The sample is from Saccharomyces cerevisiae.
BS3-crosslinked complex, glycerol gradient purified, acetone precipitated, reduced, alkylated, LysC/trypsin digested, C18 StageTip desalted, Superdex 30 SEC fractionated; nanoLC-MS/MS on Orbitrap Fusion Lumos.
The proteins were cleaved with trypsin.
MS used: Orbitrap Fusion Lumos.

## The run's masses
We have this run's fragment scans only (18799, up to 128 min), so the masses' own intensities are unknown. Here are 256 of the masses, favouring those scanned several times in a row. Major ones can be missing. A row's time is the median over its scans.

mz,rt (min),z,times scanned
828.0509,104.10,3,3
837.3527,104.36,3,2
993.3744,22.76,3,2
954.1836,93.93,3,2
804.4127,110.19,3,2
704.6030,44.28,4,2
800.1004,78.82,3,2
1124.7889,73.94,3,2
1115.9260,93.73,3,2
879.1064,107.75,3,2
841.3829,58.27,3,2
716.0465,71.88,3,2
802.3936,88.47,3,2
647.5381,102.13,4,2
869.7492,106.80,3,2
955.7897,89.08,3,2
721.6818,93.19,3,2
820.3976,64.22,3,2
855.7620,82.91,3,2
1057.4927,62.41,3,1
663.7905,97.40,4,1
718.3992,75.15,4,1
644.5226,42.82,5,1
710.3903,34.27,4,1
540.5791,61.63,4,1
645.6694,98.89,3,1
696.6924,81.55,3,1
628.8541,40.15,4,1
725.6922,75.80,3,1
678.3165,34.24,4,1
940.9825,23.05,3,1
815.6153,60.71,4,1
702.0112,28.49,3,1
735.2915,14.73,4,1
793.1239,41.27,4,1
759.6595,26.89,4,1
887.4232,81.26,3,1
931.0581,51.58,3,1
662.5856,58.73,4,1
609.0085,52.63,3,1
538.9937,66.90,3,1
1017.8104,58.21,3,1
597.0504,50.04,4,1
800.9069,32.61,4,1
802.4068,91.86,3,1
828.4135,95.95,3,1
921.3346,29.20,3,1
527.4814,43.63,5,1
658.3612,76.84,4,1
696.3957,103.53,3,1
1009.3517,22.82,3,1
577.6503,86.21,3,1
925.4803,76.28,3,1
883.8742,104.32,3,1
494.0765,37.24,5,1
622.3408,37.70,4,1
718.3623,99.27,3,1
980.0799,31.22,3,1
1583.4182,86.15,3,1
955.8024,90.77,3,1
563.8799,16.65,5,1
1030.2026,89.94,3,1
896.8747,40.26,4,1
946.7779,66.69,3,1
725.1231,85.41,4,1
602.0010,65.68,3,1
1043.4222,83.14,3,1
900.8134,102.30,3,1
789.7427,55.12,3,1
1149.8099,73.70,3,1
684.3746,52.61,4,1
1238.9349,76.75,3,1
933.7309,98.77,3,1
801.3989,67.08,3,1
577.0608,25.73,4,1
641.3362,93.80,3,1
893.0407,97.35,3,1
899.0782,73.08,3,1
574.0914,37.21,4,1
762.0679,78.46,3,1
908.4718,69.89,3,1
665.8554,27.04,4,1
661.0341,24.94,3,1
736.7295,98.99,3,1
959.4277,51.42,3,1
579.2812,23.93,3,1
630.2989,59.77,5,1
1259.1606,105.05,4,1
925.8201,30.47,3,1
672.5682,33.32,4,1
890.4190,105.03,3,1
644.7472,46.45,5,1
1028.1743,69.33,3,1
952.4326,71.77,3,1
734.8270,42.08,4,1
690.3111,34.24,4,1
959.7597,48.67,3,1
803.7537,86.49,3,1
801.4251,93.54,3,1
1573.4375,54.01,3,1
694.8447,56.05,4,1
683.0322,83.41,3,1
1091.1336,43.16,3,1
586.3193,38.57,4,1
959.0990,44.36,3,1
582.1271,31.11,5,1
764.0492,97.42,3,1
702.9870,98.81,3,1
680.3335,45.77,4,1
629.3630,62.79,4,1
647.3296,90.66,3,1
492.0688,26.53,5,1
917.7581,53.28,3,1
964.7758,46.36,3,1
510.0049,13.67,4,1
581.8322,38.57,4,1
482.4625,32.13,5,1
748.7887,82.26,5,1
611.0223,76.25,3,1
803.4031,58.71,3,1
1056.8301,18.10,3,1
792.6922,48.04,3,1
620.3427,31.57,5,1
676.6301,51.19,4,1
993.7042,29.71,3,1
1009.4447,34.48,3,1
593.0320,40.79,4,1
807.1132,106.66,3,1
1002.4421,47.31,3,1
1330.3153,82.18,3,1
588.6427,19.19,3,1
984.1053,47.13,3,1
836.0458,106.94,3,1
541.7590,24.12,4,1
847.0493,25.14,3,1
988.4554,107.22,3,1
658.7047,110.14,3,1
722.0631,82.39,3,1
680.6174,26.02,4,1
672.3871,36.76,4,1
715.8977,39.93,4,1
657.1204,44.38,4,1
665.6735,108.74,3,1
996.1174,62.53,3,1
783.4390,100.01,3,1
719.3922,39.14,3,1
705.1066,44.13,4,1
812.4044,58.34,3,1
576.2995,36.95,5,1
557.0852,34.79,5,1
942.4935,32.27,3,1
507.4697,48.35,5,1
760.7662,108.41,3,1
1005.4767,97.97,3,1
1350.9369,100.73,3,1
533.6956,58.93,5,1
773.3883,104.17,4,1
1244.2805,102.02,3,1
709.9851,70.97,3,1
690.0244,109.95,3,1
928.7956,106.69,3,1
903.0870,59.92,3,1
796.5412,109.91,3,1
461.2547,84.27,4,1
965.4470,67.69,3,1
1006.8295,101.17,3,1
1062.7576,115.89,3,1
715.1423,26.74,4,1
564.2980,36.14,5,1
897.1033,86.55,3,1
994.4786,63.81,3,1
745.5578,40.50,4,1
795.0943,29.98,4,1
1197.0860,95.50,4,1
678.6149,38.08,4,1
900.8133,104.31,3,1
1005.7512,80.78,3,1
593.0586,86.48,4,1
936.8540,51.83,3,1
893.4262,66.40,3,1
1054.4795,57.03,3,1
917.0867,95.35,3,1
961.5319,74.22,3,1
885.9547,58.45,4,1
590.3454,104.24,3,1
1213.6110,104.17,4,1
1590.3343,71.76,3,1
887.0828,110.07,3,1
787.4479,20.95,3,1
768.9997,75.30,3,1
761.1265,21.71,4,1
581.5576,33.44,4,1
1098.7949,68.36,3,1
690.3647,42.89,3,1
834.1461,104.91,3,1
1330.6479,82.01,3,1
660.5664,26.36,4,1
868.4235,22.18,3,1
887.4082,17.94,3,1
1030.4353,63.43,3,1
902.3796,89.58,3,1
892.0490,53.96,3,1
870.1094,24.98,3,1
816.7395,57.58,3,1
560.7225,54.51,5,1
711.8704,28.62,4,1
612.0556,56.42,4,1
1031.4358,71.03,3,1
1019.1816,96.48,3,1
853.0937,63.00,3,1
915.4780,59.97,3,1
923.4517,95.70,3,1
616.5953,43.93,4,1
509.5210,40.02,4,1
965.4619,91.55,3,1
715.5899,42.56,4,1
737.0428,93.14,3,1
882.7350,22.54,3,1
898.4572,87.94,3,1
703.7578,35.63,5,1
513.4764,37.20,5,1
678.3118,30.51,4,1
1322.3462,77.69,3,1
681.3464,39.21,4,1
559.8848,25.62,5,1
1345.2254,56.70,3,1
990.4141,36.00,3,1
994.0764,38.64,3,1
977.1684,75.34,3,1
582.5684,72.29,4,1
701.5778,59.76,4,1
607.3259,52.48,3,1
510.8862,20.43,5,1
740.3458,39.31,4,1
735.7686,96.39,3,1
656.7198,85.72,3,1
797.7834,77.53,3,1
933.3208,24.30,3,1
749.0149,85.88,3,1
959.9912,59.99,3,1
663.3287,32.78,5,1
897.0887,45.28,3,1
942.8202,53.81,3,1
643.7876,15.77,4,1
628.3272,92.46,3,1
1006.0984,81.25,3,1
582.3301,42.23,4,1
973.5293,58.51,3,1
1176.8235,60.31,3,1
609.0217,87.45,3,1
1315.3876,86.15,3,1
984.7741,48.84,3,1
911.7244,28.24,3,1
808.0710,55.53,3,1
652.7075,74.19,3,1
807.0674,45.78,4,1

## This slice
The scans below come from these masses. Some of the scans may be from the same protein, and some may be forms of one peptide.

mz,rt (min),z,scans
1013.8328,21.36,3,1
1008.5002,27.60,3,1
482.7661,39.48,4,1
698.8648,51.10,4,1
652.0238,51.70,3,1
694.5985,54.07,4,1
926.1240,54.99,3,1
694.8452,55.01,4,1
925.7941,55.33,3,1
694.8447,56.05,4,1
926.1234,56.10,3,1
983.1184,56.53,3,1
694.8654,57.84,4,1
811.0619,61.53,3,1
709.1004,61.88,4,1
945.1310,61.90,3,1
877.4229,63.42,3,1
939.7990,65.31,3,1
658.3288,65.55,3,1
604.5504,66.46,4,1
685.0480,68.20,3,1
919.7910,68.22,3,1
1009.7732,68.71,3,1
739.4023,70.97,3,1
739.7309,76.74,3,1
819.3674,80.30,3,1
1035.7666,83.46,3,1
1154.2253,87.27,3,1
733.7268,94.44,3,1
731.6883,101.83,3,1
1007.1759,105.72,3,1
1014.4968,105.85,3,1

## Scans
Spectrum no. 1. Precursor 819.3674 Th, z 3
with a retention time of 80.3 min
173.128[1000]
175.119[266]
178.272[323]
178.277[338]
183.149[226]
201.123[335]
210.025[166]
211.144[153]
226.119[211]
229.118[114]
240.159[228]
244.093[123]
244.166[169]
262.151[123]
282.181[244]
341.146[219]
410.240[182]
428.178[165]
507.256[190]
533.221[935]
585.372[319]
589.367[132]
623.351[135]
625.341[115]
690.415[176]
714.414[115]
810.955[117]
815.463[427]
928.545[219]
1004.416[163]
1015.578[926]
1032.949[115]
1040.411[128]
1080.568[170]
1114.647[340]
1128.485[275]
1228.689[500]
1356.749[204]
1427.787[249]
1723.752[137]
Annotated peaks: none
Shortlist: unassigned

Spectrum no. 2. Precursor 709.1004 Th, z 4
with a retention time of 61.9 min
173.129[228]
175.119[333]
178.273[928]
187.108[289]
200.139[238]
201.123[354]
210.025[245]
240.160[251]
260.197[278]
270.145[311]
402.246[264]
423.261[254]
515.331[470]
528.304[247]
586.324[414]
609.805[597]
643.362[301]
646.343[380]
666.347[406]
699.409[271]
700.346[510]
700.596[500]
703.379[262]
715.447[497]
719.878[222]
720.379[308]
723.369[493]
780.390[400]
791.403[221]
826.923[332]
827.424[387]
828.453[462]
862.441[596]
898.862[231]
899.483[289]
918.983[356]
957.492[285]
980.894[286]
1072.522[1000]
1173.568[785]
Annotated peaks:
1072.522: y8
1173.568: y9
609.805: b9(2+)
723.369: b11(2+)
828.453: y6
586.324: y4
666.347: b10(2+)
780.390: b12(2+)
957.492: y7
260.197: y2
699.409: y5
423.261: y3
528.304: b4
Shortlist:
- K[+58.0055]ILDEREEFINNTTDEELYYIK (likely, 75%)
Protein: DNA replication licensing factor MCM4 (MCM4, P30665), if the peptide is right

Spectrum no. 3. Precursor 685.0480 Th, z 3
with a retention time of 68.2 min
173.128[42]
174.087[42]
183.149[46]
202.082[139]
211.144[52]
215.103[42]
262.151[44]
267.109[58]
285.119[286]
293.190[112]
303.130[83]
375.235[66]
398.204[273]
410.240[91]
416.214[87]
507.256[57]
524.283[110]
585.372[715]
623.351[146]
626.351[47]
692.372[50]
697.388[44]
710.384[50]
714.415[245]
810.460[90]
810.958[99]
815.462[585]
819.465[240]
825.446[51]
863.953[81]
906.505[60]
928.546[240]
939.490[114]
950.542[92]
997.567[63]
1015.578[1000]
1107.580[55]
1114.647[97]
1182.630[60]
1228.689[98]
Annotated peaks:
1015.578: y9
585.372: y5
815.462: y7
285.119: b3-H2O
398.204: b4-H2O
714.415: y6
928.546: y8
819.465: y15(2+)
623.351: internal-PLAQNV
202.082: b2
939.490: b9
293.190: y5(2+)
524.283: internal-PLAQN
810.958: y15-NH3(2+)
1228.689: y11
1114.647: y10
410.240: internal-PLAQ
810.460: y15-H2O(2+)
416.214: b4
303.130: b3
375.235: y3
997.567: y9-H2O
1107.580: b11-H2O
211.144: internal-LP
825.446: b8
626.351: b6
183.149: internal-LP-CO
262.151: y2
697.388: b7
174.087: a2
Shortlist:
- NSTLPLAQNVSLTEPILSR (near certain, 99%)
Protein: DNA replication licensing factor MCM2 (MCM2, P29469)

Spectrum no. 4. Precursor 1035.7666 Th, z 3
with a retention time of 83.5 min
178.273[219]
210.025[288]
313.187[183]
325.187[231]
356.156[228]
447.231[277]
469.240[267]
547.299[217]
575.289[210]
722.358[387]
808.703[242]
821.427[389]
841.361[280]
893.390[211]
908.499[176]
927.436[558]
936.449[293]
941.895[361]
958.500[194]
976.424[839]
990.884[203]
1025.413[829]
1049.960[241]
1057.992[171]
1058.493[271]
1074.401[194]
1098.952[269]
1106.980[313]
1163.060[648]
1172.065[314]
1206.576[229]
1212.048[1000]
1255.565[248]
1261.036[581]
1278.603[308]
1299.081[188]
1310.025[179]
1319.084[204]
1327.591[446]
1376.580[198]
Annotated peaks:
1025.413: y17-H3PO4(2+)
1261.036: y21-H3PO4(2+)
821.427: y7
722.358: y6
936.449: y8
447.231: y4
1098.952: y18-H3PO4(2+)
469.240: b6-H2O
325.187: internal-PLN
893.390: y15-H3PO4(2+)
575.289: y5
1376.580: y24-H3PO4(2+)
1074.401: y17(2+)
958.500: b10
313.187: b4
1310.025: y21(2+)
Shortlist:
- AAIGSSPLNFPS[+79.9663]S[+79.9663]SQRQNS[+79.9663]DVFQSQGR (long shot, 30%)
- AAIGSSPLNFPS[+79.9663]SS[+79.9663]QRQNS[+79.9663]DVFQSQGR (long shot, 30%)
- AAIGSSPLNFPS[+79.9663]S[+79.9663]S[+79.9663]QRQNSDVFQSQGR (long shot, 20%)
The peaks do not settle the modification site.
Protein: DNA replication licensing factor MCM4 (MCM4, P30665)

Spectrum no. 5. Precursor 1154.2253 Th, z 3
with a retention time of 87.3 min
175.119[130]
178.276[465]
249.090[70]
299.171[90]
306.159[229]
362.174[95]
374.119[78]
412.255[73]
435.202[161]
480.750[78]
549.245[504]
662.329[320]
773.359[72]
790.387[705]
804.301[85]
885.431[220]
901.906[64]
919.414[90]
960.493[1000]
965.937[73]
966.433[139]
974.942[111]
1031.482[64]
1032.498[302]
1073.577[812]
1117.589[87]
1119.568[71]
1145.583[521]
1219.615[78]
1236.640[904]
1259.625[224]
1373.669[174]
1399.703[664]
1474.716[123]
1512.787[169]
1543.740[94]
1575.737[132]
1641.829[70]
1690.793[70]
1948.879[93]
Annotated peaks:
960.493: y7
1236.640: y9
1073.577: y8
790.387: y6
1399.703: y10
1145.583: b9
549.245: y4
662.329: y5
1032.498: b8
306.159: y2
1259.625: b10
885.431: b7
1373.669: b11
1512.787: y11
435.202: y3
966.433: b16-NH3(2+)
175.119: y1
1474.716: b12
974.942: b16(2+)
1948.879: b16
299.171: internal-K[+42.0106]Q
1117.589: a9
374.119: internal-DEE
480.750: y7(2+)
1219.615: y9-NH3
965.937: b16-H2O(2+)
412.255: internal-IK[+42.0106]Q
773.359: y6-NH3
1641.829: y12
1690.793: b14
901.906: b15-NH3(2+)
1031.482: b17(2+)
Shortlist:
- ILDEREEFINNTTDEELYYIK[+42.0106]QLNEMR (very likely, 90%)
Protein: DNA replication licensing factor MCM4 (MCM4, P30665)

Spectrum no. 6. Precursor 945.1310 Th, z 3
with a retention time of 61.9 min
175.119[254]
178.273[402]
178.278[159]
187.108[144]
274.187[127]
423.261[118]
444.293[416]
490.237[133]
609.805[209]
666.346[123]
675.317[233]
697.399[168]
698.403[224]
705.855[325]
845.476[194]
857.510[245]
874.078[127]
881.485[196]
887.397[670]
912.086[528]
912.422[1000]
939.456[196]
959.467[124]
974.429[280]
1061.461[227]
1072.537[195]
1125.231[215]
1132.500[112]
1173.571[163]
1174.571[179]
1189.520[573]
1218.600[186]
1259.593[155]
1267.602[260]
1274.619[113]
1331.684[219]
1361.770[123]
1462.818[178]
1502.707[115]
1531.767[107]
Annotated peaks:
1267.602: y20(2+)
1331.684: b10
609.805: b9(2+)
939.456: precursor-NH3(3+)
1218.600: b9
1174.571: y9 iso1
1173.571: y9
666.346: b10(2+)
423.261: y3
1502.707: y12
1274.619: y10
Shortlist:
- K[+58.0055]ILDEREEFINNTTDEELYYIK (toss-up, 40%)
Protein: DNA replication licensing factor MCM4 (MCM4, P30665), if the peptide is right

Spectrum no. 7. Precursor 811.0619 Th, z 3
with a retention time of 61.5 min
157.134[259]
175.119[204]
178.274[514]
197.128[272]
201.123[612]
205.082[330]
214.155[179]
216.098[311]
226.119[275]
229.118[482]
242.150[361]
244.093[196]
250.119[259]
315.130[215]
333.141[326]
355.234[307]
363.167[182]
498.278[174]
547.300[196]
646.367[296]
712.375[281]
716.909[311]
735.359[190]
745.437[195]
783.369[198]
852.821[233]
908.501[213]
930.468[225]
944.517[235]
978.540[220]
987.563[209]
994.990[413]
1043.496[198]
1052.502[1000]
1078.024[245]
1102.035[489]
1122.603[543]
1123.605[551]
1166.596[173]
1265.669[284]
Annotated peaks: none
Shortlist: none found

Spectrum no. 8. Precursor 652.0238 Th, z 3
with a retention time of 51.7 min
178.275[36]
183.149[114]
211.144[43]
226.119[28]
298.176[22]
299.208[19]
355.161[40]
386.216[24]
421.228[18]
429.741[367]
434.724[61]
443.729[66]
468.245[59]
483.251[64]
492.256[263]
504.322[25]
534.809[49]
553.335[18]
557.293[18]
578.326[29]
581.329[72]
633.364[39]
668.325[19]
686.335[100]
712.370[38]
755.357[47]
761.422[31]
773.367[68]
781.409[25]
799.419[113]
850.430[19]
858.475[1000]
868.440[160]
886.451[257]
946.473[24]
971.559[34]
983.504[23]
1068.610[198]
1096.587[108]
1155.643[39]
Annotated peaks:
858.475: y7
429.741: y7(2+)
492.256: b8(2+)
886.451: b7
1068.610: y9
868.440: b7-H2O
183.149: internal-PI-CO
799.419: b6
1096.587: b9
686.335: b5
581.329: internal-PQELL
443.729: b7(2+)
483.251: b8-H2O(2+)
434.724: b7-H2O(2+)
468.245: internal-IPQE
534.809: y9(2+)
211.144: internal-PI
355.161: internal-PQE
633.364: y5
1155.643: y10
712.370: internal-PQELLM
971.559: y8
761.422: y6
578.326: y10(2+)
226.119: internal-PQ
504.322: y4
781.409: b6-H2O
983.504: b8
298.176: internal-ISP
299.208: b2
668.325: b5-H2O
421.228: y7-NH3(2+)
557.293: b4
Shortlist:
- KK[+42.0106]EEEISPIPQELLMK (likely, 65%)
- K[+42.0106]KEEEISPIPQELLMK (long shot, 20%)
The peaks do not settle the modification site.
Protein: DNA replication licensing factor MCM2 (MCM2, P29469)

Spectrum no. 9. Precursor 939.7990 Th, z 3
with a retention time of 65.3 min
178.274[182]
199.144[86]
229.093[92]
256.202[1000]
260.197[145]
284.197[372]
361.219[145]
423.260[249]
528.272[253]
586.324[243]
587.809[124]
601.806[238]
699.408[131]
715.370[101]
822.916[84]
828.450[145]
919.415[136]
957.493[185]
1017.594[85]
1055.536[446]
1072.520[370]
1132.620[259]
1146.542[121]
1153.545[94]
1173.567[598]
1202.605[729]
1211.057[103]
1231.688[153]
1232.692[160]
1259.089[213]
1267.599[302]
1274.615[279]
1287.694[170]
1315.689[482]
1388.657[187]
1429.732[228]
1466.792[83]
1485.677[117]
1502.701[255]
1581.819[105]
Annotated peaks:
256.202: a2
1202.605: b9
1173.567: y9
1315.689: b10
1055.536: b8
284.197: b2
1072.520: y8
1267.599: y20(2+)
1274.615: y10
1502.701: y12
528.272: b8(2+)
423.260: y3
586.324: y4
601.806: b9(2+)
1429.732: b11
1259.089: y20-NH3(2+)
1388.657: y11
957.493: y7
1287.694: a10
828.450: y6
260.197: y2
699.408: y5
1485.677: y12-NH3
1211.057: y19(2+)
715.370: b11(2+)
1153.545: y18(2+)
229.093: internal-NN
199.144: b3(2+)
822.916: b13(2+)
Shortlist:
- K[+42.0106]ILDEREEFINNTTDEELYYIK (likely, 70%)
- [+42.0106]-KILDEREEFINNTTDEELYYIK (long shot, 15%)
The peaks do not settle the modification site.
Protein: DNA replication licensing factor MCM4 (MCM4, P30665)

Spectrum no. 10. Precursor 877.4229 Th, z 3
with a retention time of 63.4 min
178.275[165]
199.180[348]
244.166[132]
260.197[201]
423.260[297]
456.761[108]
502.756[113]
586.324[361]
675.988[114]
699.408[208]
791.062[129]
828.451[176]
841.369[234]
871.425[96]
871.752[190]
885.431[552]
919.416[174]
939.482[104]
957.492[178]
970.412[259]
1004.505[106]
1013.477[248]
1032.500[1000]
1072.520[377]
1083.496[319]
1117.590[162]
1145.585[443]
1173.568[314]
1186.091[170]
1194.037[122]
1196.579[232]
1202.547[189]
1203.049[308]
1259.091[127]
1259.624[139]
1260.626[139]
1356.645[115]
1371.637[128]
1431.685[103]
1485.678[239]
Against scan 5, the neutral mass is about 830.41 Da lighter. Shared peaks include scan 5's b7, b8, b9 and b10.
Annotated peaks:
1032.500: b8
885.431: b7
1145.585: b9
1072.520: y8
586.324: y4
199.180: a2
1173.568: y9
1203.049: y19(2+) iso1
423.260: y3
1485.678: y12
699.408: y5
260.197: y2
871.752: precursor-NH3(3+)
1202.547: y19(2+)
957.492: y7
828.451: y6
1117.590: a9
1259.624: b10
1260.626: b10 iso1
1371.637: y11
1259.091: y20(2+)
1194.037: y19-NH3(2+)
1356.645: b11
1004.505: a8
939.482: y7-H2O
871.425: precursor-H2O(3+)
Shortlist:
- ILDEREEFINN[-17.0265]TTDEELYYIK (likely, 70%)
Protein: DNA replication licensing factor MCM4 (MCM4, P30665), if the peptide is right

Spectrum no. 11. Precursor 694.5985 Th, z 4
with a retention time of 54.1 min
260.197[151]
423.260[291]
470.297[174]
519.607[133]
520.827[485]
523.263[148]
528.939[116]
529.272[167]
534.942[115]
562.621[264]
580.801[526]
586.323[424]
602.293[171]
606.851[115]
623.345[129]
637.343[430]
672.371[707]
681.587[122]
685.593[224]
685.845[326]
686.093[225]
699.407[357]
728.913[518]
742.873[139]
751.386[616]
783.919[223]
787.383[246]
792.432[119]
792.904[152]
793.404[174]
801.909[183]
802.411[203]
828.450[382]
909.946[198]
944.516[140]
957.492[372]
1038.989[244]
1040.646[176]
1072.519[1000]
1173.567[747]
Annotated peaks:
1072.519: y8
1173.567: y9
751.386: b12(2+)
580.801: b9(2+)
637.343: b10(2+)
586.323: y4
828.450: y6
957.492: y7
699.407: y5
685.845: b11-NH3(2+)
423.260: y3
1038.989: b17(2+)
802.411: b13(2+) iso1
909.946: b15(2+)
801.909: b13(2+)
793.404: b13-NH3(2+)
470.297: b4
792.904: b13-H2O(2+)
260.197: y2
742.873: b12-NH3(2+)
534.942: b13(3+)
Shortlist:
- KILDEREEFINNTTDEELYYIK (near certain, 99%)
Protein: DNA replication licensing factor MCM4 (MCM4, P30665)

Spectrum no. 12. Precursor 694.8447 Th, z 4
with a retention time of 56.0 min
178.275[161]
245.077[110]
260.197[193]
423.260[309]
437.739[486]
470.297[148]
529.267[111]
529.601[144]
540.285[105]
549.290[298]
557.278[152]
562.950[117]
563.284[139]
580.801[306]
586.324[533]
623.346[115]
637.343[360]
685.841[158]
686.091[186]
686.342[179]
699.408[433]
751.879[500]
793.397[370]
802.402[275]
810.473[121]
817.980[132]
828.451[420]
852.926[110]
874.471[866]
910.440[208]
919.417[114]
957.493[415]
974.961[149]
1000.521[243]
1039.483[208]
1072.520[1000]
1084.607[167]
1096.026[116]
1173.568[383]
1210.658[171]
Compared with scan 11, the neutral mass is about 0.98 Da heavier. The peaks in common include that scan's y2, y3, y4, y5, y6, y7, y8 and y9. Moved by the same mass, divided by the ion's charge: that scan's b12(2+) to 751.879, b13(2+) to 802.402, b15(2+) to 910.440, b17(2+) to 1039.483.
Annotated peaks:
1072.520: y8
586.324: y4
751.879: b12(2+)
699.408: y5
828.451: y6
957.493: y7
1173.568: y9
793.397: b13-H2O(2+)
637.343: b10(2+)
423.260: y3
580.801: b9(2+)
802.402: b13(2+)
910.440: b15(2+)
1039.483: b17(2+)
260.197: y2
686.342: b11-NH3(2+)
974.961: b16(2+)
470.297: b4
1096.026: b18(2+)
852.926: b14(2+)
245.077: internal-DE
Shortlist:
- KILDEREEFIN[+0.9840]NTTDEELYYIK (toss-up, 55%)
- KILDEREEFINN[+0.9840]TTDEELYYIK (toss-up, 40%)
The peaks do not settle the modification site.
Protein: DNA replication licensing factor MCM4 (MCM4, P30665)

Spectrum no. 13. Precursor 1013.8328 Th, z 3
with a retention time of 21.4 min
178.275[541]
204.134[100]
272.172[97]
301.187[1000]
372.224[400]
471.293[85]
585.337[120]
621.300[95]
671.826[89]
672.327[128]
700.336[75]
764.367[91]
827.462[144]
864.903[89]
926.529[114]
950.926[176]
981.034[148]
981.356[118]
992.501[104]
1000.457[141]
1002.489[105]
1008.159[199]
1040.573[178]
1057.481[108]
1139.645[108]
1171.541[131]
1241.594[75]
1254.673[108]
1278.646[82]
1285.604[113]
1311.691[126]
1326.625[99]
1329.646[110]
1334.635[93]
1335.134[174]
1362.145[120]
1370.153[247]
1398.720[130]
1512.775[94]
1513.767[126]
Annotated peaks:
301.187: y3
372.224: y4
1370.153: b25(2+)
1008.159: precursor-NH3(3+)
1040.573: y10
950.926: b17(2+)
1335.134: b24(2+) iso1
827.462: y8
1000.457: b8
1171.541: b21(2+)
1398.720: y14
672.327: b11(2+) iso1
1513.767: y15 iso1
1311.691: y13
585.337: y6
926.529: y9
1254.673: y12
1057.481: b19(2+)
1139.645: y11
992.501: precursor-CH4SO(3+)
204.134: y2
621.300: b10(2+)
1512.775: y15
1334.635: b24(2+)
764.367: b13(2+)
671.826: b11(2+)
864.903: b15(2+)
471.293: y5
1278.646: b11-CH4SO
1241.594: b10
700.336: b12(2+)
Shortlist:
- KNHKEEM[+15.9949]SQLTGQNSGDVNVEINVAPGK (near certain, 99%)

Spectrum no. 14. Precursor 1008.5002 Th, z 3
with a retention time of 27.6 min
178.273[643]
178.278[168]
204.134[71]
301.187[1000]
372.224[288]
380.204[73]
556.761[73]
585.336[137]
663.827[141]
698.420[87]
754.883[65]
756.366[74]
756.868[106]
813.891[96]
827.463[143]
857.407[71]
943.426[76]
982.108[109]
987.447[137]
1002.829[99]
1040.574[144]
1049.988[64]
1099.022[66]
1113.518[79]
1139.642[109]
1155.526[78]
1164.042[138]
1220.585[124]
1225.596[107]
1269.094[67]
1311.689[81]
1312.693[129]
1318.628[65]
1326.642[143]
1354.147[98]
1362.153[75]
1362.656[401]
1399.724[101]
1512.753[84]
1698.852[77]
Relative to scan 13, the neutral mass is about 16.00 Da lighter. Shared peaks include scan 13's y3, y4, y6, y8, y10, y11, y13 and y15. Shifted by that mass, divided by the ion's charge: that scan's b10 to 1225.596, b11(2+) to 663.827, b13(2+) to 756.366, b25(2+) to 1362.153.
Annotated peaks:
301.187: y3
372.224: y4
1040.574: y10
827.463: y8
1326.642: b11
663.827: b11(2+)
585.336: y6
1312.693: y13 iso1
1139.642: y11
1225.596: b10
756.868: b13(2+) iso1
1002.829: precursor-NH3(3+)
698.420: y7
1512.753: y15
1311.689: y13
1362.153: b25(2+)
756.366: b13(2+)
380.204: b3
556.761: b9(2+)
204.134: y2
1099.022: b20(2+)
Shortlist:
- KNHKEEMSQLTGQNSGDVNVEINVAPGK (near certain, 99%)

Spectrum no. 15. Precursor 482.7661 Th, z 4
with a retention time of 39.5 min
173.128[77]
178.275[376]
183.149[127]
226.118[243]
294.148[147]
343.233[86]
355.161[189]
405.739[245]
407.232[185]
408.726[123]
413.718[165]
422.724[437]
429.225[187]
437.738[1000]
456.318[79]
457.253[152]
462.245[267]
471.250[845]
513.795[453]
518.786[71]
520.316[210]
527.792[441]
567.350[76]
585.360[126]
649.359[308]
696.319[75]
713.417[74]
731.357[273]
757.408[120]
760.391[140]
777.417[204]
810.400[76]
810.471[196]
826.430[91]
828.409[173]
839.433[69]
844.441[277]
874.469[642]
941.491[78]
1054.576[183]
Annotated peaks:
437.738: y7(2+)
471.250: b8(2+)
874.469: y7
527.792: b9(2+)
422.724: b7(2+)
649.359: y5
844.441: b7
462.245: b8-H2O(2+)
405.739: y7-CH4SO(2+)
226.118: internal-PQ
520.316: y4
777.417: y6
810.471: y7-CH4SO
355.161: internal-PQE
429.225: y7-NH3(2+)
407.232: y3
1054.576: b9
413.718: b7-H2O(2+)
294.148: y2
760.391: y6-NH3
585.360: y5-CH4SO
757.408: b6
826.430: b7-H2O
343.233: y3-CH4SO
456.318: y4-CH4SO
941.491: b8
713.417: y6-CH4SO
518.786: b9-H2O(2+)
Shortlist:
- KKEEEISPIPQELLM[+15.9949]K (near certain, 99%)
Protein: DNA replication licensing factor MCM2 (MCM2, P29469)

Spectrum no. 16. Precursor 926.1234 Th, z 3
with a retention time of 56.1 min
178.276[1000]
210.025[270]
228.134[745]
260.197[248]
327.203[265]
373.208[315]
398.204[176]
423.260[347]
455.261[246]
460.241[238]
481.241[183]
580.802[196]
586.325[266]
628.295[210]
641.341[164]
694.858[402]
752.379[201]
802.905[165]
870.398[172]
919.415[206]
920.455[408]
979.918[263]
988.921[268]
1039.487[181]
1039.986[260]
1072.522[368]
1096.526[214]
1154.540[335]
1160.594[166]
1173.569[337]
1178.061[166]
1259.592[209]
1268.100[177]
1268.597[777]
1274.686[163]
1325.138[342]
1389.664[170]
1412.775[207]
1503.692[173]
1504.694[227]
Against scan 11, this peptide measures about 0.98 Da heavier. The peaks in common include that scan's b9(2+), y2, y3, y4, y8 and y9. Shifted by that mass, divided by the ion's charge: scan 11's b17(2+) to 1039.487.
Annotated peaks:
920.455: precursor-NH3(3+)
694.858: b11(2+)
1072.522: y8
423.260: y3
1173.569: y9
586.325: y4
1039.986: b17(2+) iso1
260.197: y2
1504.694: y12 iso1
1259.592: y20-NH3(2+)
580.802: b9(2+)
1039.487: b17(2+)
1268.100: y20(2+)
1503.692: y12
1160.594: b9
Shortlist:
- KILDEREEFIN[+0.9840]NTTDEELYYIK (very likely, 85%)
Protein: DNA replication licensing factor MCM4 (MCM4, P30665)

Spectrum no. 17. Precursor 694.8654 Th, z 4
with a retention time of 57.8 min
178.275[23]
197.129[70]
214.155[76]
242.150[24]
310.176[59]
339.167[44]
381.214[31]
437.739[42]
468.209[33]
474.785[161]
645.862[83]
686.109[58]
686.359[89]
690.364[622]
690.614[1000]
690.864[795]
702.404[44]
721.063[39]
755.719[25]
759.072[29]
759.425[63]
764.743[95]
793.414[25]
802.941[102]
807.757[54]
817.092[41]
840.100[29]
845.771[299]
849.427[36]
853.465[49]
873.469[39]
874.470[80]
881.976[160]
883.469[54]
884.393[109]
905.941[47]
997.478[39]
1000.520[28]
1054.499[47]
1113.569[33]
Annotated peaks:
690.614: precursor-NH3(4+)
690.864: precursor-NH3(4+) iso1
690.364: precursor-H2O(4+)
845.771: y22(3+)
474.785: y8(2+)
881.976: y16(2+)
884.393: b7-NH3
802.941: y14(2+)
764.743: y20(3+)
645.862: y11(2+)
214.155: a2
759.425: y13(2+)
310.176: y2
807.757: y21(3+)
883.469: y23(3+)
853.465: y15(2+)
1054.499: b9-NH3
905.941: b16-H2O(2+)
702.404: y12(2+)
339.167: b3-NH3
997.478: b8-NH3
873.469: y16-NH3(2+)
721.063: y19(3+)
468.209: b4-NH3
381.214: y3
242.150: b2
Shortlist:
- QLNEMRELGTSNLNLDARNLLAYK (near certain, 99%)
Protein: DNA replication licensing factor MCM4 (MCM4, P30665)

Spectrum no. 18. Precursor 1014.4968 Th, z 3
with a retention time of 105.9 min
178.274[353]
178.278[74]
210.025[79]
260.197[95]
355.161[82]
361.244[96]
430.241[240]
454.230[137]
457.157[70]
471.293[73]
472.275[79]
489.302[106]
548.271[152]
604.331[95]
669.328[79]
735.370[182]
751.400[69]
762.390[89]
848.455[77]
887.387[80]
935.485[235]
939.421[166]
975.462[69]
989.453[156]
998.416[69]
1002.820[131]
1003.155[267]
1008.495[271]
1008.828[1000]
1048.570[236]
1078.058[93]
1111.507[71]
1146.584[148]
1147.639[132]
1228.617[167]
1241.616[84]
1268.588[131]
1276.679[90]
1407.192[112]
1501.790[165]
Annotated peaks: none
Shortlist: no reliable match

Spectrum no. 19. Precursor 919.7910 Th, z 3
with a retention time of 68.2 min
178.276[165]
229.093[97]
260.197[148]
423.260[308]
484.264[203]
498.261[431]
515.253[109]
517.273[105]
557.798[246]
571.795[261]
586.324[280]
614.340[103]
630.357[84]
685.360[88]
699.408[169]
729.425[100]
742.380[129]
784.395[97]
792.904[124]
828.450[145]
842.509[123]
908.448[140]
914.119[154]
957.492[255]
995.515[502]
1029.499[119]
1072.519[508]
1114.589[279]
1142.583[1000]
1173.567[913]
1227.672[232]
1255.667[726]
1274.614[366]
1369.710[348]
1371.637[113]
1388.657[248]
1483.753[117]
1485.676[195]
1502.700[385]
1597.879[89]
Annotated peaks:
1142.583: b9
1173.567: y9
1255.667: b10
1072.519: y8
995.515: b8
498.261: b8(2+)
1502.700: y12
1274.614: y10
1369.710: b11
423.260: y3
586.324: y4
1114.589: a9
571.795: b9(2+)
957.492: y7
1388.657: y11
1227.672: a10
1485.676: y12-NH3
699.408: y5
914.119: precursor-NH3(3+)
260.197: y2
828.450: y6
742.380: b12(2+)
792.904: b13(2+)
1483.753: b12
1371.637: y11-NH3
229.093: internal-NN
784.395: b13-NH3(2+)
685.360: b11(2+)
Shortlist:
- KILD[-18.0106]EREEFINNTTDEELYYIK (long shot, 30%)
- KILDERE[-18.0106]EFINNTTDEELYYIK (long shot, 20%)
- KILDEREE[-18.0106]FINNTTDEELYYIK (long shot, 20%)
- KILDE[-18.0106]REEFINNTTDEELYYIK (long shot, 20%)
The peaks do not settle the modification site.
Protein: DNA replication licensing factor MCM4 (MCM4, P30665)

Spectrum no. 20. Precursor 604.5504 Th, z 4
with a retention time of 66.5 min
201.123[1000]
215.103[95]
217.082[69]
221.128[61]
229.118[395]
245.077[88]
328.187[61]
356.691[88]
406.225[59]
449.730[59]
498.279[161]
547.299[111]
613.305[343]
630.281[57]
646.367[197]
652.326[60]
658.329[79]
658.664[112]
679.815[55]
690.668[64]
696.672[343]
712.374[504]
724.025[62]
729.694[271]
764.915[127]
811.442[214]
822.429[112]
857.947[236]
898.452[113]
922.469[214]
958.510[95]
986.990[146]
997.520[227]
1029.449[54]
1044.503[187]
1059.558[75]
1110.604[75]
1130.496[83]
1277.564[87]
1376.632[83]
Annotated peaks:
201.123: a2
712.374: y6
229.118: b2
696.672: y18(3+)
613.305: y5
729.694: y19(3+)
857.947: y15(2+)
922.469: y16(2+)
811.442: y7
1044.503: y18(2+)
498.279: y4
986.990: y17(2+)
764.915: y13(2+)
822.429: y14(2+)
658.664: y17(3+) iso1
215.103: internal-VD
958.510: y8
245.077: internal-DE
356.691: y6(2+)
658.329: y17(3+)
1059.558: y9
217.082: internal-DE-CO
328.187: b3
406.225: y7(2+)
Shortlist:
- DLVDEEADERLATFVVDSHVR (near certain, 99%)
Protein: DNA replication licensing factor MCM2 (MCM2, P29469)

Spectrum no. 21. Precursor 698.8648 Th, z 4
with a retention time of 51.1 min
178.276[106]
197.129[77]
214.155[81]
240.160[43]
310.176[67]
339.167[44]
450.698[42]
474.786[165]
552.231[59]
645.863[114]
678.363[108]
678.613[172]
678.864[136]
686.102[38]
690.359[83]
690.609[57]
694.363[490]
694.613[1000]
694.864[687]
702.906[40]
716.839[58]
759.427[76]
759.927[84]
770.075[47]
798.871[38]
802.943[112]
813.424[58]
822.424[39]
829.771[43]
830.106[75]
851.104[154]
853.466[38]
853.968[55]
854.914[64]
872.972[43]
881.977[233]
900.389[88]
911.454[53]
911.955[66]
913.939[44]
Relative to scan 17, this peptide measures about 16.00 Da heavier. The peaks in common include scan 17's y2, y8(2+), y11(2+), y13(2+), y14(2+), y15(2+) and y16(2+). Moved by the same mass, divided by the ion's charge: that scan's y20(3+) to 770.075, y22(3+) to 851.104.
Annotated peaks:
694.613: precursor-NH3(4+)
694.864: precursor-NH3(4+) iso1
694.363: precursor-H2O(4+)
881.977: y16(2+)
474.786: y8(2+)
851.104: y22(3+)
645.863: y11(2+)
802.943: y14(2+)
900.389: b7-NH3
759.927: y13(2+) iso1
214.155: a2
759.427: y13(2+)
310.176: y2
853.968: y15(2+) iso1
770.075: y20(3+)
913.939: b16-H2O(2+)
339.167: b3-NH3
872.972: y16-H2O(2+)
450.698: b7-NH3(2+)
853.466: y15(2+)
Shortlist:
- QLNEM[+15.9949]RELGTSNLNLDARNLLAYK (very likely, 90%)
Protein: DNA replication licensing factor MCM4 (MCM4, P30665)

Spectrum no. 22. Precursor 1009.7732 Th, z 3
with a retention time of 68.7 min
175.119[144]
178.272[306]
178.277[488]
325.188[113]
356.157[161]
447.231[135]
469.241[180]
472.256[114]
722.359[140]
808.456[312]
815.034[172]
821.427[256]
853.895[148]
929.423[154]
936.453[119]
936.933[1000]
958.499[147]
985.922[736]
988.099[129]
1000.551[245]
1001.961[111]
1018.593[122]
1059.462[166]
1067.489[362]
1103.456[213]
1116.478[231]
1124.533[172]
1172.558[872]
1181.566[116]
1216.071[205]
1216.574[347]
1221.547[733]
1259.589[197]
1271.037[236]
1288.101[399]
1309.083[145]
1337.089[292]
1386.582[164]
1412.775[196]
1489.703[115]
Annotated peaks:
985.922: y17-H3PO4(2+)
1221.547: y21-H3PO4(2+)
1337.089: y24-H3PO4(2+)
821.427: y7
1116.478: y19-H3PO4(2+)
1103.456: y9
469.241: b6-H2O
1059.462: y18-H3PO4(2+)
853.895: y15-H3PO4(2+)
958.499: b10
175.119: y1
722.359: y6
447.231: y4
936.453: y8
472.256: internal-PLNF
325.188: internal-PLN
Shortlist:
- AAIGSSPLNFPS[+79.9663]SSQRQN[+0.9840]S[+79.9663]DVFQSQGR with an M+1 precursor (likely, 70%)
- AAIGSSPLNFPS[+79.9663]SSQ[+0.9840]RQNS[+79.9663]DVFQSQGR with an M+1 precursor (long shot, 10%)
- AAIGSSPLNFPS[+79.9663]SSQRQ[+0.9840]NS[+79.9663]DVFQSQGR with an M+1 precursor (long shot, 10%)
Protein: DNA replication licensing factor MCM4 (MCM4, P30665)

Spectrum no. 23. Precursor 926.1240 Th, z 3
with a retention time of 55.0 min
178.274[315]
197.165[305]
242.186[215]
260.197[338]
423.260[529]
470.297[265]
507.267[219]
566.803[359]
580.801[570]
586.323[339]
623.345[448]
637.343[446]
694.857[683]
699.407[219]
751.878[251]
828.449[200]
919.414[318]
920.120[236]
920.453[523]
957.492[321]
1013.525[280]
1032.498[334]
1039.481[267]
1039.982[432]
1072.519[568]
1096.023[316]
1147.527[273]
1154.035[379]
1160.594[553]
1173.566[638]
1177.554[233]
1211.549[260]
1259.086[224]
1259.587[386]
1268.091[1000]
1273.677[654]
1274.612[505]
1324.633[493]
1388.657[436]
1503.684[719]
The same precursor as scan 16. The peaks in common include scan 16's b17(2+), y2, y3, y4, y8, y9, y12 and y20(2+).
Annotated peaks:
1268.091: y20(2+)
1503.684: y12
694.857: b11(2+)
1273.677: b10
1173.566: y9
580.801: b9(2+)
1072.519: y8
1160.594: b9
423.260: y3
920.453: precursor-NH3(3+)
1274.612: y10
1324.633: y21(2+)
637.343: b10(2+)
1388.657: y11
1039.982: b17(2+) iso1
1259.587: y20-NH3(2+)
1154.035: y18(2+)
586.323: y4
260.197: y2
957.492: y7
1096.023: b18(2+)
1013.525: b8
1039.481: b17(2+)
470.297: b4
1211.549: y19(2+)
751.878: b12(2+)
920.120: precursor-H2O(3+)
1177.554: b19(2+)
1259.086: b20(2+)
699.407: y5
507.267: b8(2+)
242.186: b2
828.449: y6
Shortlist:
- KILDEREEFIN[+0.9840]NTTDEELYYIK (very likely, 95%)
- KILDEREEFINN[+0.9840]TTDEELYYIK (long shot, 5%)
The peaks do not settle the modification site.
Protein: DNA replication licensing factor MCM4 (MCM4, P30665)

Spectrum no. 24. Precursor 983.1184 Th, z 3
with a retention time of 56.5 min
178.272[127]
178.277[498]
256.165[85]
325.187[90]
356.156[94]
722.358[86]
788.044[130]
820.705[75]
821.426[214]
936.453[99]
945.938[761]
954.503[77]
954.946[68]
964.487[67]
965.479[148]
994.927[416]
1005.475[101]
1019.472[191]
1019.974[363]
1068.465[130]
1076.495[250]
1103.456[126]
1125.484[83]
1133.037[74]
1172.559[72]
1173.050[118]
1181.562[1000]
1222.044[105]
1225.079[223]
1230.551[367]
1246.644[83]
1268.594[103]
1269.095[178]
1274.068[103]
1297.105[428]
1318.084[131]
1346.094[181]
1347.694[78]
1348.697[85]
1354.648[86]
Annotated peaks:
1181.562: y21-H3PO4(2+)
945.938: y17-H3PO4(2+)
1297.105: y24-H3PO4(2+)
994.927: y17(2+)
1230.551: y21(2+)
1019.974: y18-H3PO4(2+) iso1
1076.495: y19-H3PO4(2+)
1225.079: y22-H3PO4(2+)
821.426: y7
1019.472: y18-H3PO4(2+)
1346.094: y24(2+)
1269.095: y23-H3PO4(2+) iso1
1068.465: y18(2+)
1103.456: y9
1222.044: y21-NH3(2+)
1268.594: y23-H3PO4(2+)
1274.068: y22(2+)
1005.475: y9-H3PO4
936.453: y8
325.187: internal-PLN
722.358: y6
256.165: b3
1125.484: y19(2+)
1133.037: y20-H3PO4(2+)
Shortlist:
- AAIGSSPLNFPSSSQRQN[+0.9840]S[+79.9663]DVFQSQGR with an M+1 precursor (likely, 80%)
- AAIGSSPLNFPSSSQ[+0.9840]RQNS[+79.9663]DVFQSQGR with an M+1 precursor (long shot, 5%)
Protein: DNA replication licensing factor MCM4 (MCM4, P30665)

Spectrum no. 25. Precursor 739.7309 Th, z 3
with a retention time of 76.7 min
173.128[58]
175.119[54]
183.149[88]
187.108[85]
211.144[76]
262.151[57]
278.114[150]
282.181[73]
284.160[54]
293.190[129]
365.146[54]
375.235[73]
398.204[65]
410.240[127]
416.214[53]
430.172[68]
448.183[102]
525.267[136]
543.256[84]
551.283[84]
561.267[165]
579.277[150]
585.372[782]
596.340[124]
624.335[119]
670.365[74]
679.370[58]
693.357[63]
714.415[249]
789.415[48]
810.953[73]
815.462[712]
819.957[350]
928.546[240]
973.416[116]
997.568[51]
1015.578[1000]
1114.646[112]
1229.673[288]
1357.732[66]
Compared with scan 3, this peptide measures about 164.05 Da heavier. Shared peaks include scan 3's y3, y5, y5(2+), y6, y7, y8, y9 and y10.
Annotated peaks:
1015.578: y9
585.372: y5
815.462: y7
819.957: y15(2+)
1229.673: y11
714.415: y6
928.546: y8
561.267: b5-H2O
579.277: b5
278.114: b2
525.267: internal-PLAQN[+0.9840]
293.190: y5(2+)
410.240: internal-PLAQ
624.335: internal-PLAQN[+0.9840]V
1114.646: y10
448.183: b4-H2O
183.149: internal-LP-CO
187.108: internal-VS
551.283: a5
211.144: internal-LP
670.365: y12-H2O(2+)
375.235: y3
810.953: y15-H2O(2+)
282.181: internal-PLA
1357.732: y12
679.370: y12(2+)
262.151: y2
175.119: y1
365.146: b3
416.214: internal-NSTL
997.568: y9-H2O
789.415: b7
Shortlist:
- YNSTLPLAQN[+0.9840]VSLTEPILSR (very likely, 95%)
Protein: DNA replication licensing factor MCM2 (MCM2, P29469)

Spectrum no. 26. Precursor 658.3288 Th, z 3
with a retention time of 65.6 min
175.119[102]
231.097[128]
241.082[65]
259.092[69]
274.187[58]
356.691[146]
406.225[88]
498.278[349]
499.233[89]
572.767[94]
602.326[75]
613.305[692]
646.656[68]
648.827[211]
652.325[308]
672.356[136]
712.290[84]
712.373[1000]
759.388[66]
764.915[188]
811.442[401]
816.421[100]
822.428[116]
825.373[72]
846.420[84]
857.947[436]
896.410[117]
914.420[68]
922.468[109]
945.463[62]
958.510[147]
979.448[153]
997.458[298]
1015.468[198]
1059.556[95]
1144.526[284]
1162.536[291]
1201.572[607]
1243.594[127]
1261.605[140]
Relative to scan 20, this peptide measures about 442.21 Da lighter. Recurring here: that scan's y7, y7(2+), y8, y9, y13(2+), y14(2+), y15(2+) and y16(2+).
Annotated peaks:
712.373: y6
613.305: y5
857.947: y15(2+)
811.442: y7
498.278: y4
652.325: precursor-H2O(3+)
997.458: b9-H2O
1162.536: b10
1144.526: b10-H2O
1015.468: b9
764.915: y13(2+)
958.510: y8
356.691: y6(2+)
1261.605: b11
231.097: a2
1243.594: b11-H2O
896.410: b8-H2O
822.428: y14(2+)
922.468: y16(2+)
175.119: y1
1059.556: y9
572.767: b10-H2O(2+)
499.233: b9-H2O(2+)
406.225: y7(2+)
712.290: b6-H2O
825.373: b7-H2O
259.092: b2
914.420: b8
241.082: b2-H2O
274.187: y2
Shortlist:
- EEADERLATFVVDSHVR (near certain, 99%)
Protein: DNA replication licensing factor MCM2 (MCM2, P29469)

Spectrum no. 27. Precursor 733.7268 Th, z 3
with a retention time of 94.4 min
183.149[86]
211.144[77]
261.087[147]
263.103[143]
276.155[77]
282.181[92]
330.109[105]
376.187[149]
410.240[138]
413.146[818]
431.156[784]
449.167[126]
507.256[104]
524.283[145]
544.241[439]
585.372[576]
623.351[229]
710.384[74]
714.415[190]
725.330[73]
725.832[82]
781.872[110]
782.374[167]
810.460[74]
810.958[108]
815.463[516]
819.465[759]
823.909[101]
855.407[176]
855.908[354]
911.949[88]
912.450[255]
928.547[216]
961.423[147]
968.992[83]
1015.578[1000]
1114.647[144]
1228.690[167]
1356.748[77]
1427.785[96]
Against scan 25, the neutral mass is about 18.01 Da lighter. The peaks in common include scan 25's y5, y6, y7, y8, y9 and y10.
Annotated peaks:
1015.578: y9
431.156: b4-H2O
819.465: y15(2+)
585.372: y5
815.463: y7
544.241: b5-H2O
623.351: internal-PLAQNV
928.547: y8
714.415: y6
1228.690: y11
261.087: b2
524.283: internal-PLAQN
1114.647: y10
410.240: internal-PLAQ
449.167: b4
810.958: y15-NH3(2+)
330.109: b3-H2O
1427.785: y13
282.181: internal-PLA
183.149: internal-LP-CO
1356.748: y12
211.144: internal-LP
810.460: y15-H2O(2+)
Shortlist:
- YN[-17.0265]STLPLAQNVSLTEPILSR (likely, 70%)
Protein: DNA replication licensing factor MCM2 (MCM2, P29469), if the peptide is right

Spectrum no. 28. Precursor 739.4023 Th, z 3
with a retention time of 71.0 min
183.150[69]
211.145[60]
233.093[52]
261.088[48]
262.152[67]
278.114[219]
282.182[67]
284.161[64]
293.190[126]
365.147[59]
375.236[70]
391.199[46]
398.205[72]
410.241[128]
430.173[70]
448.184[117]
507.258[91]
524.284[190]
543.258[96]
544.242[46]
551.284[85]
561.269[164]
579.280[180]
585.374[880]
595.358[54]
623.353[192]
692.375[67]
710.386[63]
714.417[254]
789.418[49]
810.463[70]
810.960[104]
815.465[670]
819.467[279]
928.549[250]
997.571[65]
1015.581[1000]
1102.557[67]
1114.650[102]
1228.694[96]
Relative to scan 25, the neutral mass is about 0.99 Da lighter. Shared peaks include that scan's y3, y5, y5(2+), y6, y7, y8, y9 and y10. Moved by the same mass, divided by the ion's charge: that scan's y11 to 1228.694, y15(2+) to 819.467.
Annotated peaks:
1015.581: y9
585.374: y5
815.465: y7
819.467: y15(2+)
714.417: y6
928.549: y8
278.114: b2
623.353: internal-PLAQNV
524.284: internal-PLAQN
579.280: b5
561.269: b5-H2O
410.241: internal-PLAQ
293.190: y5(2+)
448.184: b4-H2O
810.960: y15-NH3(2+)
1114.650: y10
1228.694: y11
551.284: a5
810.463: y15-H2O(2+)
375.236: y3
183.150: internal-LP-CO
282.182: internal-PLA
1102.557: b10
262.152: y2
997.571: y9-H2O
211.145: internal-LP
365.147: b3
789.418: b7
261.088: b2-NH3
Shortlist:
- YNSTLPLAQNVSLTEPILSR (near certain, 99%)
Protein: DNA replication licensing factor MCM2 (MCM2, P29469)

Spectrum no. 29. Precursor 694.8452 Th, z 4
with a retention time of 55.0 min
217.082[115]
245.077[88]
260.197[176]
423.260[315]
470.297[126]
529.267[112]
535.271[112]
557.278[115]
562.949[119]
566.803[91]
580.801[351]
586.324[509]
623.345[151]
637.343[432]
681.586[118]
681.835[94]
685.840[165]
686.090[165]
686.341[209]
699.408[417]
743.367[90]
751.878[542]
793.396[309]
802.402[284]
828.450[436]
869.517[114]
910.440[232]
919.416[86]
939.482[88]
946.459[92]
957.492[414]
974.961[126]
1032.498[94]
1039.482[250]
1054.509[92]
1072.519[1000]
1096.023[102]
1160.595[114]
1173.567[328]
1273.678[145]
Same neutral mass as scan 23, in a different charge state and at about the same time. A modification may sit on another residue here, which would move the fragments between the two sites. The peaks in common include that scan's y2, y3, y4, y5, y6, y7, y8 and y9.
Annotated peaks:
1072.519: y8
751.878: b12(2+)
586.324: y4
828.450: y6
637.343: b10(2+)
699.408: y5
957.492: y7
580.801: b9(2+)
1173.567: y9
423.260: y3
793.396: b13-H2O(2+)
802.402: b13(2+)
1039.482: b17(2+)
910.440: b15(2+)
260.197: y2
1273.678: b10
470.297: b4
974.961: b16(2+)
217.082: internal-N[+0.9840]T
1160.595: b9
535.271: b13(3+)
1096.023: b18(2+)
1054.509: y8-H2O
743.367: b12-NH3(2+)
245.077: internal-DE
939.482: y7-H2O
Shortlist:
- KILDEREEFINN[+0.9840]TTDEELYYIK (toss-up, 60%)
- KILDEREEFIN[+0.9840]NTTDEELYYIK (toss-up, 40%)
The peaks do not settle the modification site.
Protein: DNA replication licensing factor MCM4 (MCM4, P30665)

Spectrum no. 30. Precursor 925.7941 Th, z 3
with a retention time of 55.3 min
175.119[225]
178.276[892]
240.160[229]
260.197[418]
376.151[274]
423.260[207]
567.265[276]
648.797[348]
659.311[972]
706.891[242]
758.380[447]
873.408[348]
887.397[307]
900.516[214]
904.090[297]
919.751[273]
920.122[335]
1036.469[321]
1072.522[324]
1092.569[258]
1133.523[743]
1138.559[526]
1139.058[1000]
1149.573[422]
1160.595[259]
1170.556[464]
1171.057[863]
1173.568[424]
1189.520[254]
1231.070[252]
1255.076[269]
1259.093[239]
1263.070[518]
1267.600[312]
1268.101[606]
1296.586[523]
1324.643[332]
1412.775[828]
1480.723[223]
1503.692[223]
The same neutral mass as scan 11, in a different charge state. Shared peaks include scan 11's y2, y3, y8 and y9.
Annotated peaks:
1268.101: y20(2+) iso1
1173.568: y9
260.197: y2
920.122: precursor-NH3(3+)
1072.522: y8
1267.600: y20(2+)
1160.595: b9
1259.093: y20-NH3(2+)
423.260: y3
Shortlist:
- KILDEREEFINNTTDEELYYIK (very likely, 90%)
Protein: DNA replication licensing factor MCM4 (MCM4, P30665)

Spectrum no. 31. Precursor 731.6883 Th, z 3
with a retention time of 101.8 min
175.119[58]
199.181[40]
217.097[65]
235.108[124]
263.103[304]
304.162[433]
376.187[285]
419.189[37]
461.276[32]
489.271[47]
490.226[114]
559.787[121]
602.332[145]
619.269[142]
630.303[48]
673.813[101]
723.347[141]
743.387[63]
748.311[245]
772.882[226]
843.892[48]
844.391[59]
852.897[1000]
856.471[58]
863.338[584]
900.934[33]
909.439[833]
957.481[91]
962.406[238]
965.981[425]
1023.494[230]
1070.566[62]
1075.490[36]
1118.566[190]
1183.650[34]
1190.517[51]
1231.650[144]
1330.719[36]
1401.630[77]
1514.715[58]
Annotated peaks:
852.897: y14(2+)
909.439: y15(2+)
863.338: y7
304.162: y2
965.981: y16(2+)
263.103: b2
376.187: b3
748.311: y6
962.406: y8
1023.494: y17(2+)
772.882: y13(2+)
1118.566: b9
1231.650: b10
619.269: y5
723.347: y12(2+)
235.108: a2
559.787: b9(2+)
490.226: y4
673.813: y11(2+)
844.391: y14-NH3(2+)
175.119: y1
1190.517: y10
489.271: b4
419.189: y3
1330.719: b11
1075.490: y9
900.934: y15-NH3(2+)
461.276: a4
Shortlist:
- FDILC[+57.0215]VVRDLVDEEADER (near certain, 99%)
Protein: DNA replication licensing factor MCM2 (MCM2, P29469)

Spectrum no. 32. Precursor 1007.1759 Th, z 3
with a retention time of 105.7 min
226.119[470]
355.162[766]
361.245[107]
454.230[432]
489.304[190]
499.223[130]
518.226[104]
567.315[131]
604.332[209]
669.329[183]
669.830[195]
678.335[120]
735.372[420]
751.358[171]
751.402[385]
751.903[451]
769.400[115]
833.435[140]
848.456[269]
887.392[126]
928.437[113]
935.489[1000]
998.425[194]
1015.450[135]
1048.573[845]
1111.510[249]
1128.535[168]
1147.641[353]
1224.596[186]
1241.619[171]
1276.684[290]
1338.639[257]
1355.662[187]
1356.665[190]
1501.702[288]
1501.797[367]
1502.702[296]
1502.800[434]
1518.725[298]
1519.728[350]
Annotated peaks:
935.489: y8
1048.573: y9
355.162: internal-PQE
226.119: internal-PQ
751.903: y13(2+) iso1
1502.800: y13 iso1
454.230: internal-PQEV
735.372: y6
751.402: y13(2+)
1501.797: y13
1147.641: y10
1519.728: b12 iso1
1518.725: b12
1502.702: b12-NH3 iso1
1276.684: y11
1501.702: b12-NH3
848.456: y7
1338.639: b11-NH3
1111.510: b9-NH3
604.332: y5
669.830: b11-H2O(2+) iso1
998.425: b8-NH3
1356.665: b11 iso1
489.304: y4
1355.662: b11
1224.596: b10-NH3
669.329: b11-H2O(2+)
1241.619: b10
751.358: b12-NH3(2+)
1128.535: b9
1015.450: b8
567.315: internal-PQEVI
499.223: b8-H2O(2+)
887.392: b7
678.335: b11(2+)
928.437: b15-NH3(2+)
361.245: y3
518.226: internal-YPQE
Shortlist:
- QTEDLYHQLLNYPQEVISIMDQTIK (near certain, 99%)
Protein: DNA replication licensing factor MCM4 (MCM4, P30665)

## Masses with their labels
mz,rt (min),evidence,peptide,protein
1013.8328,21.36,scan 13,KNHKEEM[+15.9949]SQLTGQNSGDVNVEINVAPGK,-
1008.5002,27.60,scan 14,KNHKEEMSQLTGQNSGDVNVEINVAPGK,-
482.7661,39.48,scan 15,KKEEEISPIPQELLM[+15.9949]K,MCM2
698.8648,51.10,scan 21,QLNEM[+15.9949]RELGTSNLNLDARNLLAYK,MCM4
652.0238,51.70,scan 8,KK[+42.0106]EEEISPIPQELLMK (site uncertain),MCM2
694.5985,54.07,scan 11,KILDEREEFINNTTDEELYYIK,MCM4
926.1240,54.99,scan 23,KILDEREEFIN[+0.9840]NTTDEELYYIK (site uncertain),MCM4
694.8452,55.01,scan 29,KILDEREEFINN[+0.9840]TTDEELYYIK (site uncertain),MCM4
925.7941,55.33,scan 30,KILDEREEFINNTTDEELYYIK,MCM4
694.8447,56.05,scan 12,KILDEREEFIN[+0.9840]NTTDEELYYIK (site uncertain),MCM4
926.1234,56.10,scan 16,KILDEREEFIN[+0.9840]NTTDEELYYIK,MCM4
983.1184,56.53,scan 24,AAIGSSPLNFPSSSQRQN[+0.9840]S[+79.9663]DVFQSQGR with an M+1 precursor (uncertain),MCM4
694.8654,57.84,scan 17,QLNEMRELGTSNLNLDARNLLAYK,MCM4
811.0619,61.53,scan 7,unassigned,-
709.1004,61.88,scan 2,K[+58.0055]ILDEREEFINNTTDEELYYIK (uncertain),"MCM4, if the peptide is right"
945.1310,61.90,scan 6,K[+58.0055]ILDEREEFINNTTDEELYYIK (only a guess),"MCM4, if the peptide is right"
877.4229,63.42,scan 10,ILDEREEFINN[-17.0265]TTDEELYYIK (uncertain),"MCM4, if the peptide is right"
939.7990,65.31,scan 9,K[+42.0106]ILDEREEFINNTTDEELYYIK (site uncertain),MCM4
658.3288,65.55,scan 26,EEADERLATFVVDSHVR,MCM2
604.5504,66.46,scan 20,DLVDEEADERLATFVVDSHVR,MCM2
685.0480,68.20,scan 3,NSTLPLAQNVSLTEPILSR,MCM2
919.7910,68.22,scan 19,KILD[-18.0106]EREEFINNTTDEELYYIK (site uncertain),MCM4
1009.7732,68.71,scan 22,AAIGSSPLNFPS[+79.9663]SSQRQN[+0.9840]S[+79.9663]DVFQSQGR with an M+1 precursor (uncertain),MCM4
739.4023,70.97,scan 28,YNSTLPLAQNVSLTEPILSR,MCM2
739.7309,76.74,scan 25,YNSTLPLAQN[+0.9840]VSLTEPILSR,MCM2
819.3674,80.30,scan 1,unassigned,-
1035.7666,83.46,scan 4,AAIGSSPLNFPS[+79.9663]S[+79.9663]SQRQNS[+79.9663]DVFQSQGR (site uncertain),MCM4
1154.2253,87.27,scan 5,ILDEREEFINNTTDEELYYIK[+42.0106]QLNEMR,MCM4
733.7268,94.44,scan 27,YN[-17.0265]STLPLAQNVSLTEPILSR (uncertain),"MCM2, if the peptide is right"
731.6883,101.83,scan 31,FDILC[+57.0215]VVRDLVDEEADER,MCM2
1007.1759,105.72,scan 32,QTEDLYHQLLNYPQEVISIMDQTIK,MCM4
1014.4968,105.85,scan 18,unassigned,-

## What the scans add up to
- Scans 3, 8, 15, 20, 25, 26, 28 and 31: 6 peptides of DNA replication licensing factor MCM2 (MCM2, P29469). These scans cover residues 657-705 and 750-765 of its 868 residues. Scan 27 may belong here too.
- Scans 4, 5, 9, 11, 12, 16, 17, 19, 21, 22, 23, 24, 29, 30 and 32: 5 peptides of DNA replication licensing factor MCM4 (MCM4, P30665). These scans cover residues 64-90 and 207-277 of its 933 residues. Scans 2, 6 and 10 may belong here too.